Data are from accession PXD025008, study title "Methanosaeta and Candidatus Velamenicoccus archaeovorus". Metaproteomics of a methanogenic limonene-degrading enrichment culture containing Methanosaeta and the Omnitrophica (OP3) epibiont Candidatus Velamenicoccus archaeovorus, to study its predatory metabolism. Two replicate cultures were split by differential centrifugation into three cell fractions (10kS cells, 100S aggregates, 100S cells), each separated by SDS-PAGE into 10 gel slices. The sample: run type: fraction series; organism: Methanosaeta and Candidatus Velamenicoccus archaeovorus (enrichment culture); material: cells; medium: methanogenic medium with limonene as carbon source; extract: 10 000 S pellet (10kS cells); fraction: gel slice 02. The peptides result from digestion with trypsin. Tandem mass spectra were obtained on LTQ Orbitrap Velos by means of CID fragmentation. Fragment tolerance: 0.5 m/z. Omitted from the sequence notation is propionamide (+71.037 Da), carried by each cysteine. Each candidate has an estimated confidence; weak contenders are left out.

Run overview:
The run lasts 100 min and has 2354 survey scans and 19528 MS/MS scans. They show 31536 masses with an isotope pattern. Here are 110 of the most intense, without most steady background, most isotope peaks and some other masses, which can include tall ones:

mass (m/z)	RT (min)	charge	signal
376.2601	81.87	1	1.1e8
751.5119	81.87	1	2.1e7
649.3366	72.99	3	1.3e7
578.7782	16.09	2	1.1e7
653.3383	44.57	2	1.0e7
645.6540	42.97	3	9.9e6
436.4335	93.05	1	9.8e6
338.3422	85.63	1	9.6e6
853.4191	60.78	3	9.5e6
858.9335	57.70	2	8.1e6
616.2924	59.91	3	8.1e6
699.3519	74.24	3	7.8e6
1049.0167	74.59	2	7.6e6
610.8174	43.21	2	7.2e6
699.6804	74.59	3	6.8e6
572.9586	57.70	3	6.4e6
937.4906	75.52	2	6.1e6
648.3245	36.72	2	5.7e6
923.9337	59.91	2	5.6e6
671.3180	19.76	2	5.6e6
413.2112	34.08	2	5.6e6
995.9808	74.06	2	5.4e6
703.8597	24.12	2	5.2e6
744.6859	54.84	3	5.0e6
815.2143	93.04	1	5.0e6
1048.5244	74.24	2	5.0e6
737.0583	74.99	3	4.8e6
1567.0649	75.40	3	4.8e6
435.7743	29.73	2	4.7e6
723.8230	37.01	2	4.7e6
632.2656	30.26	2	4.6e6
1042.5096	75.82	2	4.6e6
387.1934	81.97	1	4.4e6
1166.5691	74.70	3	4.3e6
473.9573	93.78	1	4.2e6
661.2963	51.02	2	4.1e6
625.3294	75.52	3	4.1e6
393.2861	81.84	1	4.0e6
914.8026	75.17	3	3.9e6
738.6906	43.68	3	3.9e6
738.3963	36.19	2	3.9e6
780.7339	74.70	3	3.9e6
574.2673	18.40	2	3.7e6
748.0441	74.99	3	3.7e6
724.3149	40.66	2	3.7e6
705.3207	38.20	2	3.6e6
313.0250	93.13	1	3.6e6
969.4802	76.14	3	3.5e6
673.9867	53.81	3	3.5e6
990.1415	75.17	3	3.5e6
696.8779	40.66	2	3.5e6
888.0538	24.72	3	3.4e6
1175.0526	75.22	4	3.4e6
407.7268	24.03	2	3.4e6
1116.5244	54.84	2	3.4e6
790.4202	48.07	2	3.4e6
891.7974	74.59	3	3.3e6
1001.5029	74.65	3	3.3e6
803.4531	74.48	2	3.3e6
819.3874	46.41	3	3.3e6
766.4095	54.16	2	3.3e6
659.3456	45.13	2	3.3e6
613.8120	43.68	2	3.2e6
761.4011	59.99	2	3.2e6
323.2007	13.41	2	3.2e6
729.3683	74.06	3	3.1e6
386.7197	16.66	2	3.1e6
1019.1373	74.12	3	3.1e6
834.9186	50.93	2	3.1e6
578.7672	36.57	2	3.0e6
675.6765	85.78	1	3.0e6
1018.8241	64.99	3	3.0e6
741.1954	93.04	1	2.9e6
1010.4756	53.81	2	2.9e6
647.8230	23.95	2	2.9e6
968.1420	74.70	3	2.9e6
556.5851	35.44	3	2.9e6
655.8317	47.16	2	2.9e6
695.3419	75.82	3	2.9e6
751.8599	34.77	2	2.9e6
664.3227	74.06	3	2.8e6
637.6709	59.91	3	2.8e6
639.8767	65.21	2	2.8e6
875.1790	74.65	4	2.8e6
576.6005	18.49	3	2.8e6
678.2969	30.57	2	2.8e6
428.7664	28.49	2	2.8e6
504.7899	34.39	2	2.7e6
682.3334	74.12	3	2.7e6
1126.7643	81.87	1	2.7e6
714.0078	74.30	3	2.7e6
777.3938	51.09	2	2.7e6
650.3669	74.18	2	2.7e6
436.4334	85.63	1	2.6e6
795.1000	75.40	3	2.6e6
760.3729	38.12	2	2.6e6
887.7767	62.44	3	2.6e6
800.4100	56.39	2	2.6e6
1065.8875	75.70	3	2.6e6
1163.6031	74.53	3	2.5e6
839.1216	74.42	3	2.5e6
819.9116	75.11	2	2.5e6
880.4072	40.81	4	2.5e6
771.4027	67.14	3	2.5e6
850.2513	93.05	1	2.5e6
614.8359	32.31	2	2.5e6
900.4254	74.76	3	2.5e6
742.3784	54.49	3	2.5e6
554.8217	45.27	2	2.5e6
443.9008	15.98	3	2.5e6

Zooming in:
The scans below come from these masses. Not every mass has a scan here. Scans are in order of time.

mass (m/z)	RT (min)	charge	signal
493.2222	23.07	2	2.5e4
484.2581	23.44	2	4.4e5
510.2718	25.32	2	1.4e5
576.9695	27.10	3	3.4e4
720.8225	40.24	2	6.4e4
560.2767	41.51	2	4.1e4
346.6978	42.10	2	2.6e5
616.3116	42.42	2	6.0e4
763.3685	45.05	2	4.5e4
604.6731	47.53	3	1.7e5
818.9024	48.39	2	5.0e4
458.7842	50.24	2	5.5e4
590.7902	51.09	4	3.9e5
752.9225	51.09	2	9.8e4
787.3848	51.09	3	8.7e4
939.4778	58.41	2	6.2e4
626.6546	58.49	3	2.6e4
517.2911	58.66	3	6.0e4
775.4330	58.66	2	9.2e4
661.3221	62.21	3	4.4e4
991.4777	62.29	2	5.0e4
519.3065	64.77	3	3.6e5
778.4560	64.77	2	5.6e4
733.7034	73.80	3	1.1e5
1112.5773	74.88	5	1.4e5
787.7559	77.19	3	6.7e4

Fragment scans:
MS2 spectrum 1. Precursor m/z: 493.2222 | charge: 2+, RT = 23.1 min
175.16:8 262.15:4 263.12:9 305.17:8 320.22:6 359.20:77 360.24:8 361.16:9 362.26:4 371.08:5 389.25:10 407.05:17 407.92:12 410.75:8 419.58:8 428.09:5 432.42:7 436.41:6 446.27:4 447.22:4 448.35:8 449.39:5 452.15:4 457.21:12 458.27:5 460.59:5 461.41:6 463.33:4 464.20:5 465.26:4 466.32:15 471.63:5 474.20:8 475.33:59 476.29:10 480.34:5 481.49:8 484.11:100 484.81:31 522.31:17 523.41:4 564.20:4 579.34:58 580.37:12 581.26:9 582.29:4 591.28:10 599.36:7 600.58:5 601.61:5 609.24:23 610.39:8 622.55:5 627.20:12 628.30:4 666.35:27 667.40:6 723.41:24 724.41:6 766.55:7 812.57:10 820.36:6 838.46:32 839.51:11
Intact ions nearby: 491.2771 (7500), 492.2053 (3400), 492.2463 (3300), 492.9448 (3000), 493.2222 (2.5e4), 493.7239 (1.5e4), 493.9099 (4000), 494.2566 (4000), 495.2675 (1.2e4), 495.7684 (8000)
Peak annotations: y1 175.16, y2 262.15, y3 359.20, y4 522.31, y5 579.34, y6 666.35, y7 723.41, y8 838.46, b2 263.12, b3 320.22, b4 407.05, b5 464.20, b6 627.20, y8-H2O 820.36, b4-H2O 389.25, b5-H2O 446.27, b6-H2O 609.24, p-H2O 2+ 484.11, y3 iso1 360.24, y4 iso1 523.41, y5 iso1 580.37, b6-H2O iso1 610.39, b6 iso1 628.30, y6 iso1 667.40, y8 iso1 839.51
Assignment: FDGSGYPSR
Confidence: 99%
Alternatives: n/a

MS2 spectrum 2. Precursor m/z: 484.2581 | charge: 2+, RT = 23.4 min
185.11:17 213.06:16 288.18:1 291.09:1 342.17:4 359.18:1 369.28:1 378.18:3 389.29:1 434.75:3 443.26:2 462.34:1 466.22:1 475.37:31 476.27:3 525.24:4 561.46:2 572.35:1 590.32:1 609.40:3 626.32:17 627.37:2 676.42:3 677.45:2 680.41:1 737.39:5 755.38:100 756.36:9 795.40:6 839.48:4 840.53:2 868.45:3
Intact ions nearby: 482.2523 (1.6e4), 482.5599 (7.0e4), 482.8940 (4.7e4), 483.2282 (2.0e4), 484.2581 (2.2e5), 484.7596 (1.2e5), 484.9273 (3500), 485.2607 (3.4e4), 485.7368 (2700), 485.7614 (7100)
Peak annotations: y5 525.24, y6 626.32, y7 755.38, y8 868.45, y8 2+ 434.75, b2 213.06, b3 342.17, b4 443.26, b5 590.32, y6-NH3 609.40, y7-H2O 737.39, b5-H2O 572.35, a2 185.11, p-H2O 2+ 475.37, y6 iso1 627.37, y7 iso1 756.36
Assignment: VIETFSGSK
Confidence: 99%
Alternatives: n/a

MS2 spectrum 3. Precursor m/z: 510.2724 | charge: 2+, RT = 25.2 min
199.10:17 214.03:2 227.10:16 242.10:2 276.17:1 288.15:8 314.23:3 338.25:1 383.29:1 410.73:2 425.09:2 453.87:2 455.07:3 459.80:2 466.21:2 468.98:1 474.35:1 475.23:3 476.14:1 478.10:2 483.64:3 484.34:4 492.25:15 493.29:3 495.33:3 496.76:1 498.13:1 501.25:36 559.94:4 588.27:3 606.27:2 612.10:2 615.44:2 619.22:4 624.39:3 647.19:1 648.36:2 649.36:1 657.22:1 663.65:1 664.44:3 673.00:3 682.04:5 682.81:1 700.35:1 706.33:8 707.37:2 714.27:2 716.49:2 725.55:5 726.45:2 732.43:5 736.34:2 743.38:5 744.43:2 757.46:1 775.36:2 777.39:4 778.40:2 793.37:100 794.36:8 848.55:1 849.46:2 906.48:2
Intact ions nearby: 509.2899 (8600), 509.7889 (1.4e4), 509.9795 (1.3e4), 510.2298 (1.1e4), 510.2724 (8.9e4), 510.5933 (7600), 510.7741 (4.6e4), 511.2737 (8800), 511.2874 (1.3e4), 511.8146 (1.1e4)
Peak annotations: y2 288.15, y5 619.22, y6 706.33, y7 793.37, b2 227.10, b3 314.23, b7 732.43, y7-H2O 775.36, b7-H2O 714.27, a2 199.10, p-H2O 2+ 501.25, y6 iso1 707.37, y7 iso1 794.36
Assignment: IISSDTDLR
Confidence: 95%
Alternatives: n/a

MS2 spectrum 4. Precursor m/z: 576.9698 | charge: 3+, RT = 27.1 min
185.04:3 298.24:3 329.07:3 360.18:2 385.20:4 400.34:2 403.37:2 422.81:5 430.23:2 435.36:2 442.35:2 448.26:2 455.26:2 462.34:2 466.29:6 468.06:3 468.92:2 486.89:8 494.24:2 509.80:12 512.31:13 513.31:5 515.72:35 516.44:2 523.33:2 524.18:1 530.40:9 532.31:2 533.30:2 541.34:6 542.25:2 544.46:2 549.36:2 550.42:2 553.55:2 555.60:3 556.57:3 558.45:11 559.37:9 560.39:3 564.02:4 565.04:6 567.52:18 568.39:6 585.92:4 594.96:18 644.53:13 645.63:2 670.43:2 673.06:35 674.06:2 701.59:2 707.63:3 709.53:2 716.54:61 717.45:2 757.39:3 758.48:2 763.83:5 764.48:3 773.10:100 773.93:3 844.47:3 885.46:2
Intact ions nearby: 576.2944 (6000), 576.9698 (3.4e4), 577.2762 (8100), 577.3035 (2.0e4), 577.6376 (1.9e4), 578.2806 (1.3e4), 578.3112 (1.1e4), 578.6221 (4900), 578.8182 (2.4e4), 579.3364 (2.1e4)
Peak annotations: y7 844.47, y8 2+ 486.89, y9 2+ 530.40, y10 2+ 594.96, y11 2+ 644.53, y12 2+ 673.06, y13 2+ 716.54, y14 2+ 773.10, y14 3+ 515.72, b2 185.04, b3 298.24, b4 385.20, b6 541.34, b7 670.43, b8 757.39, b9 885.46, y14-H2O 3+ 509.80, b6 iso1 542.25, b8 iso1 758.48
Assignment: AILSGVESKPEAM[+15.9949]PQR
Confidence: 99%
Alternatives: n/a

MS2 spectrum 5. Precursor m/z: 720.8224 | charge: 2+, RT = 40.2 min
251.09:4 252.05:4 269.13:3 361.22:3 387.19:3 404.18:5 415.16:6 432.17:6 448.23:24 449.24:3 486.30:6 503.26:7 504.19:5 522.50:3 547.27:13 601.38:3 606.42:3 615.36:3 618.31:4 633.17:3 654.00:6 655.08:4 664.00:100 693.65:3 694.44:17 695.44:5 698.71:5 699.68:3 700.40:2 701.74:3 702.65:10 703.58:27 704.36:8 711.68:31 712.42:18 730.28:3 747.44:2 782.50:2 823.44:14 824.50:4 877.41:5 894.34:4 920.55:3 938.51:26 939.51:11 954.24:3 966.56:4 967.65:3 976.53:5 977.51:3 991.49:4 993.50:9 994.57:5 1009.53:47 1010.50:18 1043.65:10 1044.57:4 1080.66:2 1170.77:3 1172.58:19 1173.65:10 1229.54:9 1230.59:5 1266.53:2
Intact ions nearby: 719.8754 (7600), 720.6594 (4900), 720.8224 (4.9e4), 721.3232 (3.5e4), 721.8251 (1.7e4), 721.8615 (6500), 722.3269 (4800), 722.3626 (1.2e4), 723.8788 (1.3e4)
Peak annotations: y3 361.22, y4 448.23, y5 547.27, y6 694.44, y7 823.44, y8 938.51, y9 1009.53, y10 1172.58, y11 1229.54, y11 2+ 615.36, y12 2+ 664.00, b3 269.13, b4 432.17, b5 503.26, b6 618.31, b7 747.44, b8 894.34, b9 993.50, b12 1266.53, y8-H2O 920.55, y9-H2O 991.49, b3-H2O 251.09, b3-NH3 252.05, b4-NH3 415.16, b5-NH3 486.30, b7-NH3 730.28, b8-NH3 877.41, b9-NH3 976.53, a4 404.18, p-H2O 2+ 711.68, y4 iso1 449.24, y6 iso1 695.44, y7 iso1 824.50, y8 iso1 939.51, b9-NH3 iso1 977.51, b9 iso1 994.57, y9 iso1 1010.50, y10 iso1 1173.65, y11 iso1 1230.59
Assignment: NPGYADEFVSADR
Confidence: 99%
Alternatives: n/a

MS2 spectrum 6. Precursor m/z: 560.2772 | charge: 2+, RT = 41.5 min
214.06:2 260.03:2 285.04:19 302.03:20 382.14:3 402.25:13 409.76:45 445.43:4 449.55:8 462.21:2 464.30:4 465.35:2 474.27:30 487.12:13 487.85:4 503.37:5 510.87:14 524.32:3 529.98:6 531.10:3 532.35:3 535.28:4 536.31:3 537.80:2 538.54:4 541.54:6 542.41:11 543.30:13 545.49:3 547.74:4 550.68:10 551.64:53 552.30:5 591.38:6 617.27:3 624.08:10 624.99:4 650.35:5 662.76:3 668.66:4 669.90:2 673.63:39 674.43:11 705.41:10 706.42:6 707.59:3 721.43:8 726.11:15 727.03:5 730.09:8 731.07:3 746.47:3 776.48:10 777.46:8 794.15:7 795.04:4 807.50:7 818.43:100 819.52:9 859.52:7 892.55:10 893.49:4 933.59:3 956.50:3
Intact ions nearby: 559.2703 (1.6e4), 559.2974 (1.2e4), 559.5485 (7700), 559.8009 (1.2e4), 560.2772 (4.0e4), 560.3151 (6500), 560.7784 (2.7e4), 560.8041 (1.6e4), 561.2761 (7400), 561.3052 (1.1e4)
Peak annotations: y4 503.37, y5 650.35, y6 721.43, y7 818.43, y7 2+ 409.76, y8 933.59, b2 302.03, b5 617.27, b2-NH3 285.04, b8-NH3 956.50, p-H2O 2+ 551.64, y7 iso1 819.52
Assignment: WDPAFQEVK
Confidence: 99%
Alternatives: n/a

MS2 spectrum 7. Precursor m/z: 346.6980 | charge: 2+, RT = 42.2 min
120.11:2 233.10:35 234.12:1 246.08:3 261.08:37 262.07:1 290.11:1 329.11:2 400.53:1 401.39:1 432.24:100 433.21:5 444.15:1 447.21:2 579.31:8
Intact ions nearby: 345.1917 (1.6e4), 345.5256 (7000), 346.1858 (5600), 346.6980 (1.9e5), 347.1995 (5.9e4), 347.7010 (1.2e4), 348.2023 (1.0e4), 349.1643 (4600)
Peak annotations: none made
Assignment: no confident match

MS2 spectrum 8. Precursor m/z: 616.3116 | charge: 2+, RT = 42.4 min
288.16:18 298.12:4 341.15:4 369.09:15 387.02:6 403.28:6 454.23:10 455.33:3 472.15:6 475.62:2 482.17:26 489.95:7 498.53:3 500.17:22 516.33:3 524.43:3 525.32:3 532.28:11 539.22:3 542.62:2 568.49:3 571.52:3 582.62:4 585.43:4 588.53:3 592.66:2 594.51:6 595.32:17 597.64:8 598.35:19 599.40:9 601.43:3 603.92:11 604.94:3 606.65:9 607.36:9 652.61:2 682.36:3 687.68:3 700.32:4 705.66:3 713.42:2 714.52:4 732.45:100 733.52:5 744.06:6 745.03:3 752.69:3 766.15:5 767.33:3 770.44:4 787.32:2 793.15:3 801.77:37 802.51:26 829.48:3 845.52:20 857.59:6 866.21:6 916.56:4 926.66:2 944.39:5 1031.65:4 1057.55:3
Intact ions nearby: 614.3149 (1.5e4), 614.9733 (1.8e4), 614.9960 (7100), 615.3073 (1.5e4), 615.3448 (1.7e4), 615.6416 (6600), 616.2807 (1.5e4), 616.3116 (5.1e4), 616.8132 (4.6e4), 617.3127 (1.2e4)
Peak annotations: y3 403.28, y4 532.28, y6 732.45, y7 845.52, y8 916.56, y9 2+ 516.33, b5 500.17, b7 700.32, b8 829.48, b9 944.39, b10 1057.55, b3-H2O 298.12, b4-H2O 369.09, b5-H2O 482.17, b6-H2O 595.32, b7-H2O 682.36, y2 or a3 288.16, p-H2O 2+ 607.36, y6 iso1 733.52
Assignment: EADAILSEDIR
Confidence: 99%
Alternatives: n/a

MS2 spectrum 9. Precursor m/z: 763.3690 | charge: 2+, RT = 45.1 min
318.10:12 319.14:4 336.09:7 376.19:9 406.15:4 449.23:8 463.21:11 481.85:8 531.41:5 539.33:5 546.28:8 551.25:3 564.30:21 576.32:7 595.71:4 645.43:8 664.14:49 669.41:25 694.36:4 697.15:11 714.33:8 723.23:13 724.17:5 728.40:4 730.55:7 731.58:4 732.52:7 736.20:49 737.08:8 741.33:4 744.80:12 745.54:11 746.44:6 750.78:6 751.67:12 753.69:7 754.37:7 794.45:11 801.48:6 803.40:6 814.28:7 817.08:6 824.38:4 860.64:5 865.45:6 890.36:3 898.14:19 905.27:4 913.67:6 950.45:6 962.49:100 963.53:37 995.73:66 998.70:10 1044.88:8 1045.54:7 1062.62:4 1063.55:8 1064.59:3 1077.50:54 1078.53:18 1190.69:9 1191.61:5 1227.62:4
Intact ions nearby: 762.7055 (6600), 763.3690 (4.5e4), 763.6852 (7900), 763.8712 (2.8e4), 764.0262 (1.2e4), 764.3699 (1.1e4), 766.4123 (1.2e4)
Peak annotations: y4 406.15, y5 463.21, y6 576.32, y7 723.23, y8 794.45, y9 865.45, y10 962.49, y10 2+ 481.85, y11 1077.50, y11 2+ 539.33, y12 1190.69, y13 2+ 669.41, b3 336.09, b4 449.23, b5 564.30, b8 803.40, b9 950.45, b10 1063.55, b3-H2O 318.10, b5-H2O 546.28, b7-H2O 714.33, b10-H2O 1045.54, p-H2O 2+ 754.37, y7 iso1 724.17, y10 iso1 963.53, b10 iso1 1064.59, y11 iso1 1078.53, y12 iso1 1191.61
Assignment: STFIDPAAM[+15.9949]IGSGSR
Confidence: 99%
Alternatives: n/a

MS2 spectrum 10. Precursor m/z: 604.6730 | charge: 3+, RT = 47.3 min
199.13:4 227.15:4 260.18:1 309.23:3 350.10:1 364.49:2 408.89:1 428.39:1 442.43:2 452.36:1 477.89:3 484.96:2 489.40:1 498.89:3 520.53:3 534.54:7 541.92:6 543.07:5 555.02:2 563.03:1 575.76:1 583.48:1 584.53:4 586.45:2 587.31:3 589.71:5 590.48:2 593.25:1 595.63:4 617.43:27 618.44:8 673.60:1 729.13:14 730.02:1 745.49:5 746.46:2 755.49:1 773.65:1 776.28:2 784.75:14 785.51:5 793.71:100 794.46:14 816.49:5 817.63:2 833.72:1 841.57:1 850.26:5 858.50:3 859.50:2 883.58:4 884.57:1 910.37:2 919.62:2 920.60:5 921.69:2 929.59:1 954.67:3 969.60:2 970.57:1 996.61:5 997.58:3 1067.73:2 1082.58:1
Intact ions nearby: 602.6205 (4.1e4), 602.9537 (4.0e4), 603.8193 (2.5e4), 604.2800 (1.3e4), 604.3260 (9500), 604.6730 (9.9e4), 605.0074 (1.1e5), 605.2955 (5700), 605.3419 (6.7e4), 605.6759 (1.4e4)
Peak annotations: y5 617.43, y5 2+ 309.23, y6 745.49, y7 816.49, y8 929.59, y13 2+ 729.13, y14 2+ 793.71, y15 2+ 850.26, b2 227.15, b8 883.58, b9 996.61, b9 2+ 498.89, b10 1067.73, b10 2+ 534.54, y14-H2O 2+ 784.75, y5 iso1 618.44, y6 iso1 746.46, y7 iso1 817.63, b8 iso1 884.57, b9 iso1 997.58
Assignment: LIEGGHIYIAQPPLYK
Confidence: 99%
Alternatives: n/a

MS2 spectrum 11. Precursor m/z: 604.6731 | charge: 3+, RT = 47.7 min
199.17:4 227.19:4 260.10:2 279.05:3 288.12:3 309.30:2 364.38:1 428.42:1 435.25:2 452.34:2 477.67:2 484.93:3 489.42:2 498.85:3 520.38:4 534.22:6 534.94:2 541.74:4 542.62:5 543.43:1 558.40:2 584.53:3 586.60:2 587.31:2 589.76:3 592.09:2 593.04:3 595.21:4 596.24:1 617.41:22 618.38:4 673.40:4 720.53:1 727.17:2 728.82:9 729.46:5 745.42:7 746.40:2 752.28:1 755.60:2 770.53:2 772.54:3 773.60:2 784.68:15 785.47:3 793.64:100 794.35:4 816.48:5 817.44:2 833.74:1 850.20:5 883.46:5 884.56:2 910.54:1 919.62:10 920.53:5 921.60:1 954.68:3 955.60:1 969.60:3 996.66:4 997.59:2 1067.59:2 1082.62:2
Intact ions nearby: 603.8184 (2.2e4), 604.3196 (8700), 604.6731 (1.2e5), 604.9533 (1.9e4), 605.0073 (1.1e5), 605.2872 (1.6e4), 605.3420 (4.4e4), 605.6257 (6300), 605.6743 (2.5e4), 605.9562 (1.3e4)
Same precursor as scan 10 and at about the same time. The peaks in common include that scan's b10 2+, y5, y5 2+, y6, y7, y13 2+, y14 2+ and y15 2+.
Peak annotations: y4 520.38, y5 617.41, y5 2+ 309.30, y6 745.42, y7 816.48, y13 2+ 728.82, y14 2+ 793.64, y15 2+ 850.20, b2 227.19, b8 883.46, b9 996.66, b9 2+ 498.85, b10 1067.59, b10 2+ 534.22, y14-H2O 2+ 784.68, a2 199.17, y5 iso1 618.38, y6 iso1 746.40, y7 iso1 817.44, b8 iso1 884.56, b9 iso1 997.59
Assignment: LIEGGHIYIAQPPLYK
Confidence: 99%
Alternatives: n/a

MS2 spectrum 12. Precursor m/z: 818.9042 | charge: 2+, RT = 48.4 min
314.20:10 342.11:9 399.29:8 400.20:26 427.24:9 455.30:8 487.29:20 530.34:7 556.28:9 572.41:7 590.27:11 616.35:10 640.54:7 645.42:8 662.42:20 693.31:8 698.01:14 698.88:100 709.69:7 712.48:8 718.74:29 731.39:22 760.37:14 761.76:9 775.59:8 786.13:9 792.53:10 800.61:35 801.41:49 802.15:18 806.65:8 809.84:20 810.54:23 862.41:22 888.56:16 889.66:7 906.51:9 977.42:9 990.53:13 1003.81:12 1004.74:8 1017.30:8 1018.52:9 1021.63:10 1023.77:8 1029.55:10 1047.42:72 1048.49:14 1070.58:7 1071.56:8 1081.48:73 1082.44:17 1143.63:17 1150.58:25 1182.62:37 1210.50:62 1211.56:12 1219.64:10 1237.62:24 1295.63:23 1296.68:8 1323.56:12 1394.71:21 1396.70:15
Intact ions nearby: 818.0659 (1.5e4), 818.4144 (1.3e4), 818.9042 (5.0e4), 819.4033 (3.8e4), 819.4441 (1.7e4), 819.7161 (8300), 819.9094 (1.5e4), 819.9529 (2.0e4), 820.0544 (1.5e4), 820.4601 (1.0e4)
Peak annotations: y4 400.20, y5 487.29, y6 616.35, y7 731.39, y8 862.41, y9 990.53, y10 1047.42, y11 1210.50, y12 1323.56, y12 2+ 662.42, b3 314.20, b4 427.24, b5 590.27, b8 906.51, b9 1021.63, b10 1150.58, b11 1237.62, b5-H2O 572.41, b8-H2O 888.56, b11-H2O 1219.64, a4 399.29, y14 2+ or b7 775.59, p-H2O 2+ 809.84, b8-H2O iso1 889.66, y10 iso1 1048.49, y11 iso1 1211.56
Assignment: SILIYGQMDESPGAR
Confidence: 99%
Alternatives: n/a

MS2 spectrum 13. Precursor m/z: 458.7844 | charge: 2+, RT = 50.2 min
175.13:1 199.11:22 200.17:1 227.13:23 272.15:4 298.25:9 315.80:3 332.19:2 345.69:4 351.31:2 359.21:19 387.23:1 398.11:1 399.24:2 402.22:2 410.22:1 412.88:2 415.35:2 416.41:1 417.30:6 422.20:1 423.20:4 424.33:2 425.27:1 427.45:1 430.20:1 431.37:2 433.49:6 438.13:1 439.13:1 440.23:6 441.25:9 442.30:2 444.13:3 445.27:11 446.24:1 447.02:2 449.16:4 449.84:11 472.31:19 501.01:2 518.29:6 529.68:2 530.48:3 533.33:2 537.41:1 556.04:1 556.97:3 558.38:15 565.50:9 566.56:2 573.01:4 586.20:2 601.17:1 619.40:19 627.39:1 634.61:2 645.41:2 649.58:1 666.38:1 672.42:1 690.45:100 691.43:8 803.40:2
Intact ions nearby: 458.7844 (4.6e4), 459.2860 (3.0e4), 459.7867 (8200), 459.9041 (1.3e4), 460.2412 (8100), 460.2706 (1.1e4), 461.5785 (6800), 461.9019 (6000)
Peak annotations: y2 272.15, y3 359.21, y4 472.31, y5 619.40, y6 690.45, y6 2+ 345.69, b2 227.13, b3 298.25, b4 445.27, b5 558.38, b6 645.41, a2 199.11, a4 417.30, p-H2O 2+ 449.84, b4 iso1 446.24, y6 iso1 691.43
Assignment: LIAFLSPR
Confidence: 99%
Alternatives: n/a

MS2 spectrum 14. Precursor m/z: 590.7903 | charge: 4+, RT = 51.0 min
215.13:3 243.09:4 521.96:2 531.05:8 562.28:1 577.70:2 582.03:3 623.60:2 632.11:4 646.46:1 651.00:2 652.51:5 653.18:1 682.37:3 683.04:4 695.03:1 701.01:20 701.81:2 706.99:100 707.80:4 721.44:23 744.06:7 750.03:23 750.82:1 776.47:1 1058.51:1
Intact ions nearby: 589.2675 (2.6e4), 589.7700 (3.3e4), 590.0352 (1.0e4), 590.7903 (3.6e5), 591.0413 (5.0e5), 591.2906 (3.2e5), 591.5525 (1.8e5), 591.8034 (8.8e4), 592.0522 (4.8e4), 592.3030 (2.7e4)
Peak annotations: y6 562.28, y8 776.47, y10 2+ 531.05, y12 2+ 632.11, y13 2+ 682.37, y18 3+ 652.51, y19 3+ 706.99, y20 3+ 750.03, b2 243.09, b11 2+ 651.00, y10-H2O 2+ 521.96, a2 215.13, y19-H2O 3+ or y19-NH3 3+ 701.01
Assignment: IEYSKDNFTSDFHTIATGVSK
Confidence: 90%
Alternatives: n/a

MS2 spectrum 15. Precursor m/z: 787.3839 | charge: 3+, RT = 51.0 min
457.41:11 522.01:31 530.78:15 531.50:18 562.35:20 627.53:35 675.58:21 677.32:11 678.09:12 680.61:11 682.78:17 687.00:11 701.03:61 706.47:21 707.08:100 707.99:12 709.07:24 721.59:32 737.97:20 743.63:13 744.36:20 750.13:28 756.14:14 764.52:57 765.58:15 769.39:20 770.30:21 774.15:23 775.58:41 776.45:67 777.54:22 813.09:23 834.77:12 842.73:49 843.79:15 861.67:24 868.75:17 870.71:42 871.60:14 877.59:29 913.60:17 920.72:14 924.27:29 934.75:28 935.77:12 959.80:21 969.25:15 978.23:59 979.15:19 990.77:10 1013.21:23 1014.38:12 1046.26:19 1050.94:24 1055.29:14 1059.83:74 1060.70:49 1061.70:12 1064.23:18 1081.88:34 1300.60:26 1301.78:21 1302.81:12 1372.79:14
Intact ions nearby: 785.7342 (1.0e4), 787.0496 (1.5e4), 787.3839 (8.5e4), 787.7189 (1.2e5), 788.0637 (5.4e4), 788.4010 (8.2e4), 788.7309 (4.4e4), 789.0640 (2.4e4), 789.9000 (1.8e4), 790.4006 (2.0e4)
Same neutral mass as scan 14, at another charge and at about the same time. The peaks in common include scan 14's y6, y8, y10 2+, y13 2+ and y19 3+.
Peak annotations: y6 562.35, y7 675.58, y8 776.45, y9 913.60, y9 2+ 457.41, y10 2+ 530.78, y13 2+ 682.78, y14 2+ 756.14, y15 2+ 813.09, y16 2+ 870.71, y17 2+ 934.75, y18 2+ 978.23, y19 2+ 1059.83, y19 3+ 707.08, b11 1300.60, b19 2+ 1064.23, y8 iso1 777.54, b11 iso1 1301.78
Assignment: IEYSKDNFTSDFHTIATGVSK
Confidence: 99%
Alternatives: n/a

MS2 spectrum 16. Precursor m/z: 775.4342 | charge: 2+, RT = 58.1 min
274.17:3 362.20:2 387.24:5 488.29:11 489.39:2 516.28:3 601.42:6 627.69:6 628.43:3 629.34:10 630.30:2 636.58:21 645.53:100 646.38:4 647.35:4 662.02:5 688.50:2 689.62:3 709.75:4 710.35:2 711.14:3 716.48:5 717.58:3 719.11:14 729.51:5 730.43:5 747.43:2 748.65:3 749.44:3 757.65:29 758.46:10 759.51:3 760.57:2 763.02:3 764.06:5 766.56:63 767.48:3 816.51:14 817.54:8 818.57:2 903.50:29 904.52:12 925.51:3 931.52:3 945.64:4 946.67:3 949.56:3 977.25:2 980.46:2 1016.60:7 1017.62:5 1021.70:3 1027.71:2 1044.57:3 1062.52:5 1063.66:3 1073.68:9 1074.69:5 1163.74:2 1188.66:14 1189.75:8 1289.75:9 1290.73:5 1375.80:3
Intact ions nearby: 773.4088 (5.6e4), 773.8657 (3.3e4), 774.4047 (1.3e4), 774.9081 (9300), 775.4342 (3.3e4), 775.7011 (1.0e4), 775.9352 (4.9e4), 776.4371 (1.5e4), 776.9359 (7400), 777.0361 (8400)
Peak annotations: y2 274.17, y3 387.24, y4 488.29, y5 601.42, y6 729.51, y7 816.51, y8 903.50, y9 1016.60, y10 1073.68, y11 1188.66, y12 1289.75, y12 2+ 645.53, y13 2+ 719.11, b3 362.20, b6 647.35, b9 949.56, b10 1062.52, b11 1163.74, b13 1375.80, y12-H2O 2+ 636.58, b5-H2O 516.28, b6-H2O 629.34, b7-H2O 716.48, b9-H2O 931.52, b10-H2O 1044.57, p-H2O 2+ 766.56, y4 iso1 489.39, b7-H2O iso1 717.58, y7 iso1 817.54, y8 iso1 904.52, y9 iso1 1017.62, b10 iso1 1063.66, y10 iso1 1074.69, y11 iso1 1189.75, y12 iso1 1290.73
Assignment: IFTDGLSSQITIVR
Confidence: 99%
Alternatives: n/a

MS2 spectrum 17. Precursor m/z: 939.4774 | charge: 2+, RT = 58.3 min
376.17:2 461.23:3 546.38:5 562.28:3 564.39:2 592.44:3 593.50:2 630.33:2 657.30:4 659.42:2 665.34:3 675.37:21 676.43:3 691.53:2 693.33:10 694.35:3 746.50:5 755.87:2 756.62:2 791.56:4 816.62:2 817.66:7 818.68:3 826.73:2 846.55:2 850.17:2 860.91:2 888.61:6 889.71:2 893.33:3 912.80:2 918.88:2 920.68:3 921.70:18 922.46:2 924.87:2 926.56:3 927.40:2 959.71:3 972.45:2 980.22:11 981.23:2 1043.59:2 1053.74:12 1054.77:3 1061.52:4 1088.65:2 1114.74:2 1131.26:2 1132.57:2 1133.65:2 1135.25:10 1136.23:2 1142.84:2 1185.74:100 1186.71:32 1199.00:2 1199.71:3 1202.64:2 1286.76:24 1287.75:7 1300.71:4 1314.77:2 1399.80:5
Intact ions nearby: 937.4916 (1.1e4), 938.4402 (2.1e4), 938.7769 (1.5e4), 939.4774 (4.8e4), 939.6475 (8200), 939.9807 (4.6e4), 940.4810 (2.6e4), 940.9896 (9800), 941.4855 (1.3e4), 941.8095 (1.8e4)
Peak annotations: y6 546.38, y7 659.42, y8 746.50, y9 817.66, y10 888.61, y11 959.71, y12 1088.65, y13 1185.74, y14 1286.76, y15 1399.80, b5 592.44, b6 693.33, b10 1061.52, b11 1132.57, b4-H2O 461.23, b6-H2O 675.37, b9-H2O 972.45, a5 564.39, a6 665.34, b6-H2O iso1 676.43, b6 iso1 694.35, y9 iso1 818.68, y10 iso1 889.71, b11 iso1 1133.65, y13 iso1 1186.71, y14 iso1 1287.75
Assignment: EGYELTPEAAASLGISAAK
Confidence: 99%
Alternatives: n/a

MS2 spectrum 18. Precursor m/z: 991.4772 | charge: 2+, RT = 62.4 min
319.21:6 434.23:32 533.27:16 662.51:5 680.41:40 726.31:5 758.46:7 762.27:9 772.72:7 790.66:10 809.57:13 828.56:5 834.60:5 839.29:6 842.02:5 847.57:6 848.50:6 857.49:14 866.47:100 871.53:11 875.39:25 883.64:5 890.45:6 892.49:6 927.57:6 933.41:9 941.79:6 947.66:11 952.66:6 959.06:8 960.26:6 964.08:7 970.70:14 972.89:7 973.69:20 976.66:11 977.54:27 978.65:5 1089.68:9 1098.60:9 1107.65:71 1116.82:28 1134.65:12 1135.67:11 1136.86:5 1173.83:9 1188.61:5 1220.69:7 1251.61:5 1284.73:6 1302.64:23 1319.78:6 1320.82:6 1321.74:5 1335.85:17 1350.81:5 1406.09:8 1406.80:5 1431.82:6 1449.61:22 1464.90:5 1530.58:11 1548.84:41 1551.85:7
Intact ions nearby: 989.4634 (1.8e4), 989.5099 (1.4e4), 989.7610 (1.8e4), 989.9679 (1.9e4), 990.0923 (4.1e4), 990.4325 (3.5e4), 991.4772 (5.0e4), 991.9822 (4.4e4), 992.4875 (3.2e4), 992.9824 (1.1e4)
Peak annotations: y3 319.21, y4 434.23, y5 533.27, y6 680.41, y7 809.57, y8 866.47, y10 1107.65, y11 1220.69, y12 1335.85, y13 1464.90, y14 1551.85, y15 2+ 842.02, y16 2+ 892.49, b7 762.27, b8 875.39, b10 1116.82, b11 1173.83, b12 1302.64, b13 1449.61, b14 1548.84, y6-H2O 662.51, y8-H2O 848.50, y9-H2O 976.66, y9-NH3 977.54, y10-H2O 1089.68, b8-H2O 857.49, b9-H2O 970.70, b10-H2O 1098.60, b12-H2O 1284.73, b13-H2O 1431.82, a8 847.57, y9-NH3 iso1 978.65
Assignment: VVTMSEDILQGEFVN[+0.9840]GSR
Confidence: 95%
Alternatives: n/a

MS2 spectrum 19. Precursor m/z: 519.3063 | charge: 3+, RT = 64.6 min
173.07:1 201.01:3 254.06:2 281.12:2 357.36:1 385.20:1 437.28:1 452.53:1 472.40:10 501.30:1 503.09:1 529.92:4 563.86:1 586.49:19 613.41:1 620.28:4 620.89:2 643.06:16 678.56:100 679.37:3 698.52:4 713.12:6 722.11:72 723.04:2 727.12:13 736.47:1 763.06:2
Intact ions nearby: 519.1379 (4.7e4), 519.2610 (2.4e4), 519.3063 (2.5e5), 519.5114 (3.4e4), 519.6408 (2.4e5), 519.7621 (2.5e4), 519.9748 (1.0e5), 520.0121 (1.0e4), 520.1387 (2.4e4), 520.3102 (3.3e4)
Peak annotations: y8 2+ 472.40, y9 2+ 529.92, y10 2+ 586.49, y11 2+ 643.06, y12 2+ 678.56, y13 2+ 722.11, b2 201.01, y13-H2O 2+ 713.12, b3-H2O 254.06
Assignment: ISALLDIGLRDLEK
Confidence: 90%
Alternatives: n/a

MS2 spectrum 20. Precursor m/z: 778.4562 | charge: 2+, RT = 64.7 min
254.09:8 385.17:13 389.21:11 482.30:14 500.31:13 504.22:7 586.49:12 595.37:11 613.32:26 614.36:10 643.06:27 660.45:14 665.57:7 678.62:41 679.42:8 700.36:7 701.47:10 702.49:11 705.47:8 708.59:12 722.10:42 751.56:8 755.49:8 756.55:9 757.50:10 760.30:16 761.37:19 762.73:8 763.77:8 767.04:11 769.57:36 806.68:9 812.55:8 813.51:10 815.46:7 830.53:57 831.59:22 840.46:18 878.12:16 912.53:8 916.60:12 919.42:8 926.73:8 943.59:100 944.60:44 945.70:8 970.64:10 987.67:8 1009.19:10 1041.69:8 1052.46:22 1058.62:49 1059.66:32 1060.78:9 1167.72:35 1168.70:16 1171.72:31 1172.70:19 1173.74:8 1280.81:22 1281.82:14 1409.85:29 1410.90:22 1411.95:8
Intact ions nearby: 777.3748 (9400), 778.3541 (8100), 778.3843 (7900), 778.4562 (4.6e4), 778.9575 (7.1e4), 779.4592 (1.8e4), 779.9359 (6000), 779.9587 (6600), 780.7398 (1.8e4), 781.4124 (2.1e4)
The same neutral mass as scan 19, at another charge and at about the same time. Shared peaks include that scan's y10 2+, y11 2+, y12 2+ and y13 2+.
Peak annotations: y3 389.21, y4 504.22, y5 660.45, y7 830.53, y8 943.59, y9 1058.62, y10 1171.72, y10 2+ 586.49, y11 2+ 643.06, y12 2+ 678.62, y13 2+ 722.10, b4 385.17, b6 613.32, b11 1167.72, b12 1280.81, b13 1409.85, b13 2+ 705.47, y6-NH3 756.55, y7-H2O 812.55, y7-NH3 813.51, y9-NH3 1041.69, b3-H2O 254.09, b6-H2O 595.37, p-H2O 2+ 769.57, b6 iso1 614.36, y7 iso1 831.59, y8 iso1 944.60, y9 iso1 1059.66, b11 iso1 1168.70, y10 iso1 1172.70, b12 iso1 1281.82, b13 iso1 1410.90
Assignment: ISALLDIGLRDLEK
Confidence: 99%
Alternatives: n/a

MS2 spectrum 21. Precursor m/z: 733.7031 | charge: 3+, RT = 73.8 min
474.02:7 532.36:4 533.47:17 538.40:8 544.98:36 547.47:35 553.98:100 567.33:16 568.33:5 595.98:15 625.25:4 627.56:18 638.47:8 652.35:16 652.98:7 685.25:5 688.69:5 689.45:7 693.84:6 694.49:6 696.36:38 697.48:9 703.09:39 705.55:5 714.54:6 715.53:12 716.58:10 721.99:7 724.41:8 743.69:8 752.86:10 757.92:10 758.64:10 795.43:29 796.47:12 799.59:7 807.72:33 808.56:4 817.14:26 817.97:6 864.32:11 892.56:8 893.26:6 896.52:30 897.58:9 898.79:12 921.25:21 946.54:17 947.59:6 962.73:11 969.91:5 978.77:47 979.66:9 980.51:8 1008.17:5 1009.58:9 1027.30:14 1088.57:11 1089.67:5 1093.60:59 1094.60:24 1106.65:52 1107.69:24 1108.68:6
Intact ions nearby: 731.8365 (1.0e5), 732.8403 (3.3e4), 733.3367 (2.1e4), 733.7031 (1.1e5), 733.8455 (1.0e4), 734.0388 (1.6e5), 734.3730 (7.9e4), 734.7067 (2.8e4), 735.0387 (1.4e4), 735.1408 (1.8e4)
Peak annotations: y4 567.33, y5 696.36, y6 795.43, y7 896.52, y8 1009.58, y9 1106.65, y9 2+ 553.98, y10 2+ 627.56, y12 2+ 758.64, b7 799.59, b8 946.54, b9 1093.60, b9 2+ 547.47, b10 2+ 595.98, b12 2+ 703.09, b14 2+ 817.14, b15 2+ 898.79, b16 2+ 962.73, b17 2+ 1027.30, b9-H2O 2+ 538.40, y4 iso1 568.33, y5 iso1 697.48, y6 iso1 796.47, y7 iso1 897.58, b8 iso1 947.59, b9 iso1 1094.60, y9 iso1 1107.69
Assignment: DIREGIDFFPLTVEYQEK
Confidence: 99%
Alternatives: n/a

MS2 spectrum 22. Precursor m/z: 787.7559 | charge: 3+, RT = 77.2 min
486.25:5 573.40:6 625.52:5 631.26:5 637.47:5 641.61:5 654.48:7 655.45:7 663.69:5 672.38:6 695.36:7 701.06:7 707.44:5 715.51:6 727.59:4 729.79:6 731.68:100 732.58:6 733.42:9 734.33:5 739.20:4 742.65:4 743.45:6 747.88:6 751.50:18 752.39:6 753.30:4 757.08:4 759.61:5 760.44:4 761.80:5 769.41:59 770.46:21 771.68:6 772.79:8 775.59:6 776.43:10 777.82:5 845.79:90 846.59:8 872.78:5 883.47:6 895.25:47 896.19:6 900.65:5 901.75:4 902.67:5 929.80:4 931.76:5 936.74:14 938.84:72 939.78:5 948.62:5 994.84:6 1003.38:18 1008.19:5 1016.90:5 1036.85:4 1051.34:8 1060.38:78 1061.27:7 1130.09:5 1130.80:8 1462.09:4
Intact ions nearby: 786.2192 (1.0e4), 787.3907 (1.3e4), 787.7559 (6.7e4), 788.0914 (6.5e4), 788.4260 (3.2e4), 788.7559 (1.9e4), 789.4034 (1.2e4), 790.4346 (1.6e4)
Peak annotations: y8 936.74, y11 2+ 625.52, y13 2+ 731.68, y15 2+ 845.79, y17 2+ 938.84, y18 2+ 1003.38, y19 2+ 1060.38, b4 486.25, b6 672.38, b7-H2O 769.41, y16 2+ or b16 2+ 895.25, b7-H2O iso1 770.46
Assignment: IENESVDIPDDVVHLIAEIIK
Confidence: 99%
Alternatives: n/a

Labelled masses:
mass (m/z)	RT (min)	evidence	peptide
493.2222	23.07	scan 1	FDGSGYPSR
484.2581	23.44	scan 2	VIETFSGSK
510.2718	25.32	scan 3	IISSDTDLR
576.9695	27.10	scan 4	AILSGVESKPEAM[+15.9949]PQR
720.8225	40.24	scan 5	NPGYADEFVSADR
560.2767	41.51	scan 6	WDPAFQEVK
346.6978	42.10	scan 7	unknown
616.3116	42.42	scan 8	EADAILSEDIR
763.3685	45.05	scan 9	STFIDPAAM[+15.9949]IGSGSR
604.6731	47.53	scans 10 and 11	LIEGGHIYIAQPPLYK
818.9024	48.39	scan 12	SILIYGQMDESPGAR
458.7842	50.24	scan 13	LIAFLSPR
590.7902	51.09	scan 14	IEYSKDNFTSDFHTIATGVSK
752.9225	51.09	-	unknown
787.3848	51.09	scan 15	IEYSKDNFTSDFHTIATGVSK
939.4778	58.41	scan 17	EGYELTPEAAASLGISAAK
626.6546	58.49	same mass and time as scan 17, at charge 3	EGYELTPEAAASLGISAAK
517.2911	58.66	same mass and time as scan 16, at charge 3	IFTDGLSSQITIVR
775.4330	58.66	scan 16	IFTDGLSSQITIVR
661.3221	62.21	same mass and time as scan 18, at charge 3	VVTMSEDILQGEFVN[+0.9840]GSR
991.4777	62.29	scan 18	VVTMSEDILQGEFVN[+0.9840]GSR
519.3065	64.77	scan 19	ISALLDIGLRDLEK
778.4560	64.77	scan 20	ISALLDIGLRDLEK
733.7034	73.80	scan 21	DIREGIDFFPLTVEYQEK
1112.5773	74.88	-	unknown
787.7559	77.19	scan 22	IENESVDIPDDVVHLIAEIIK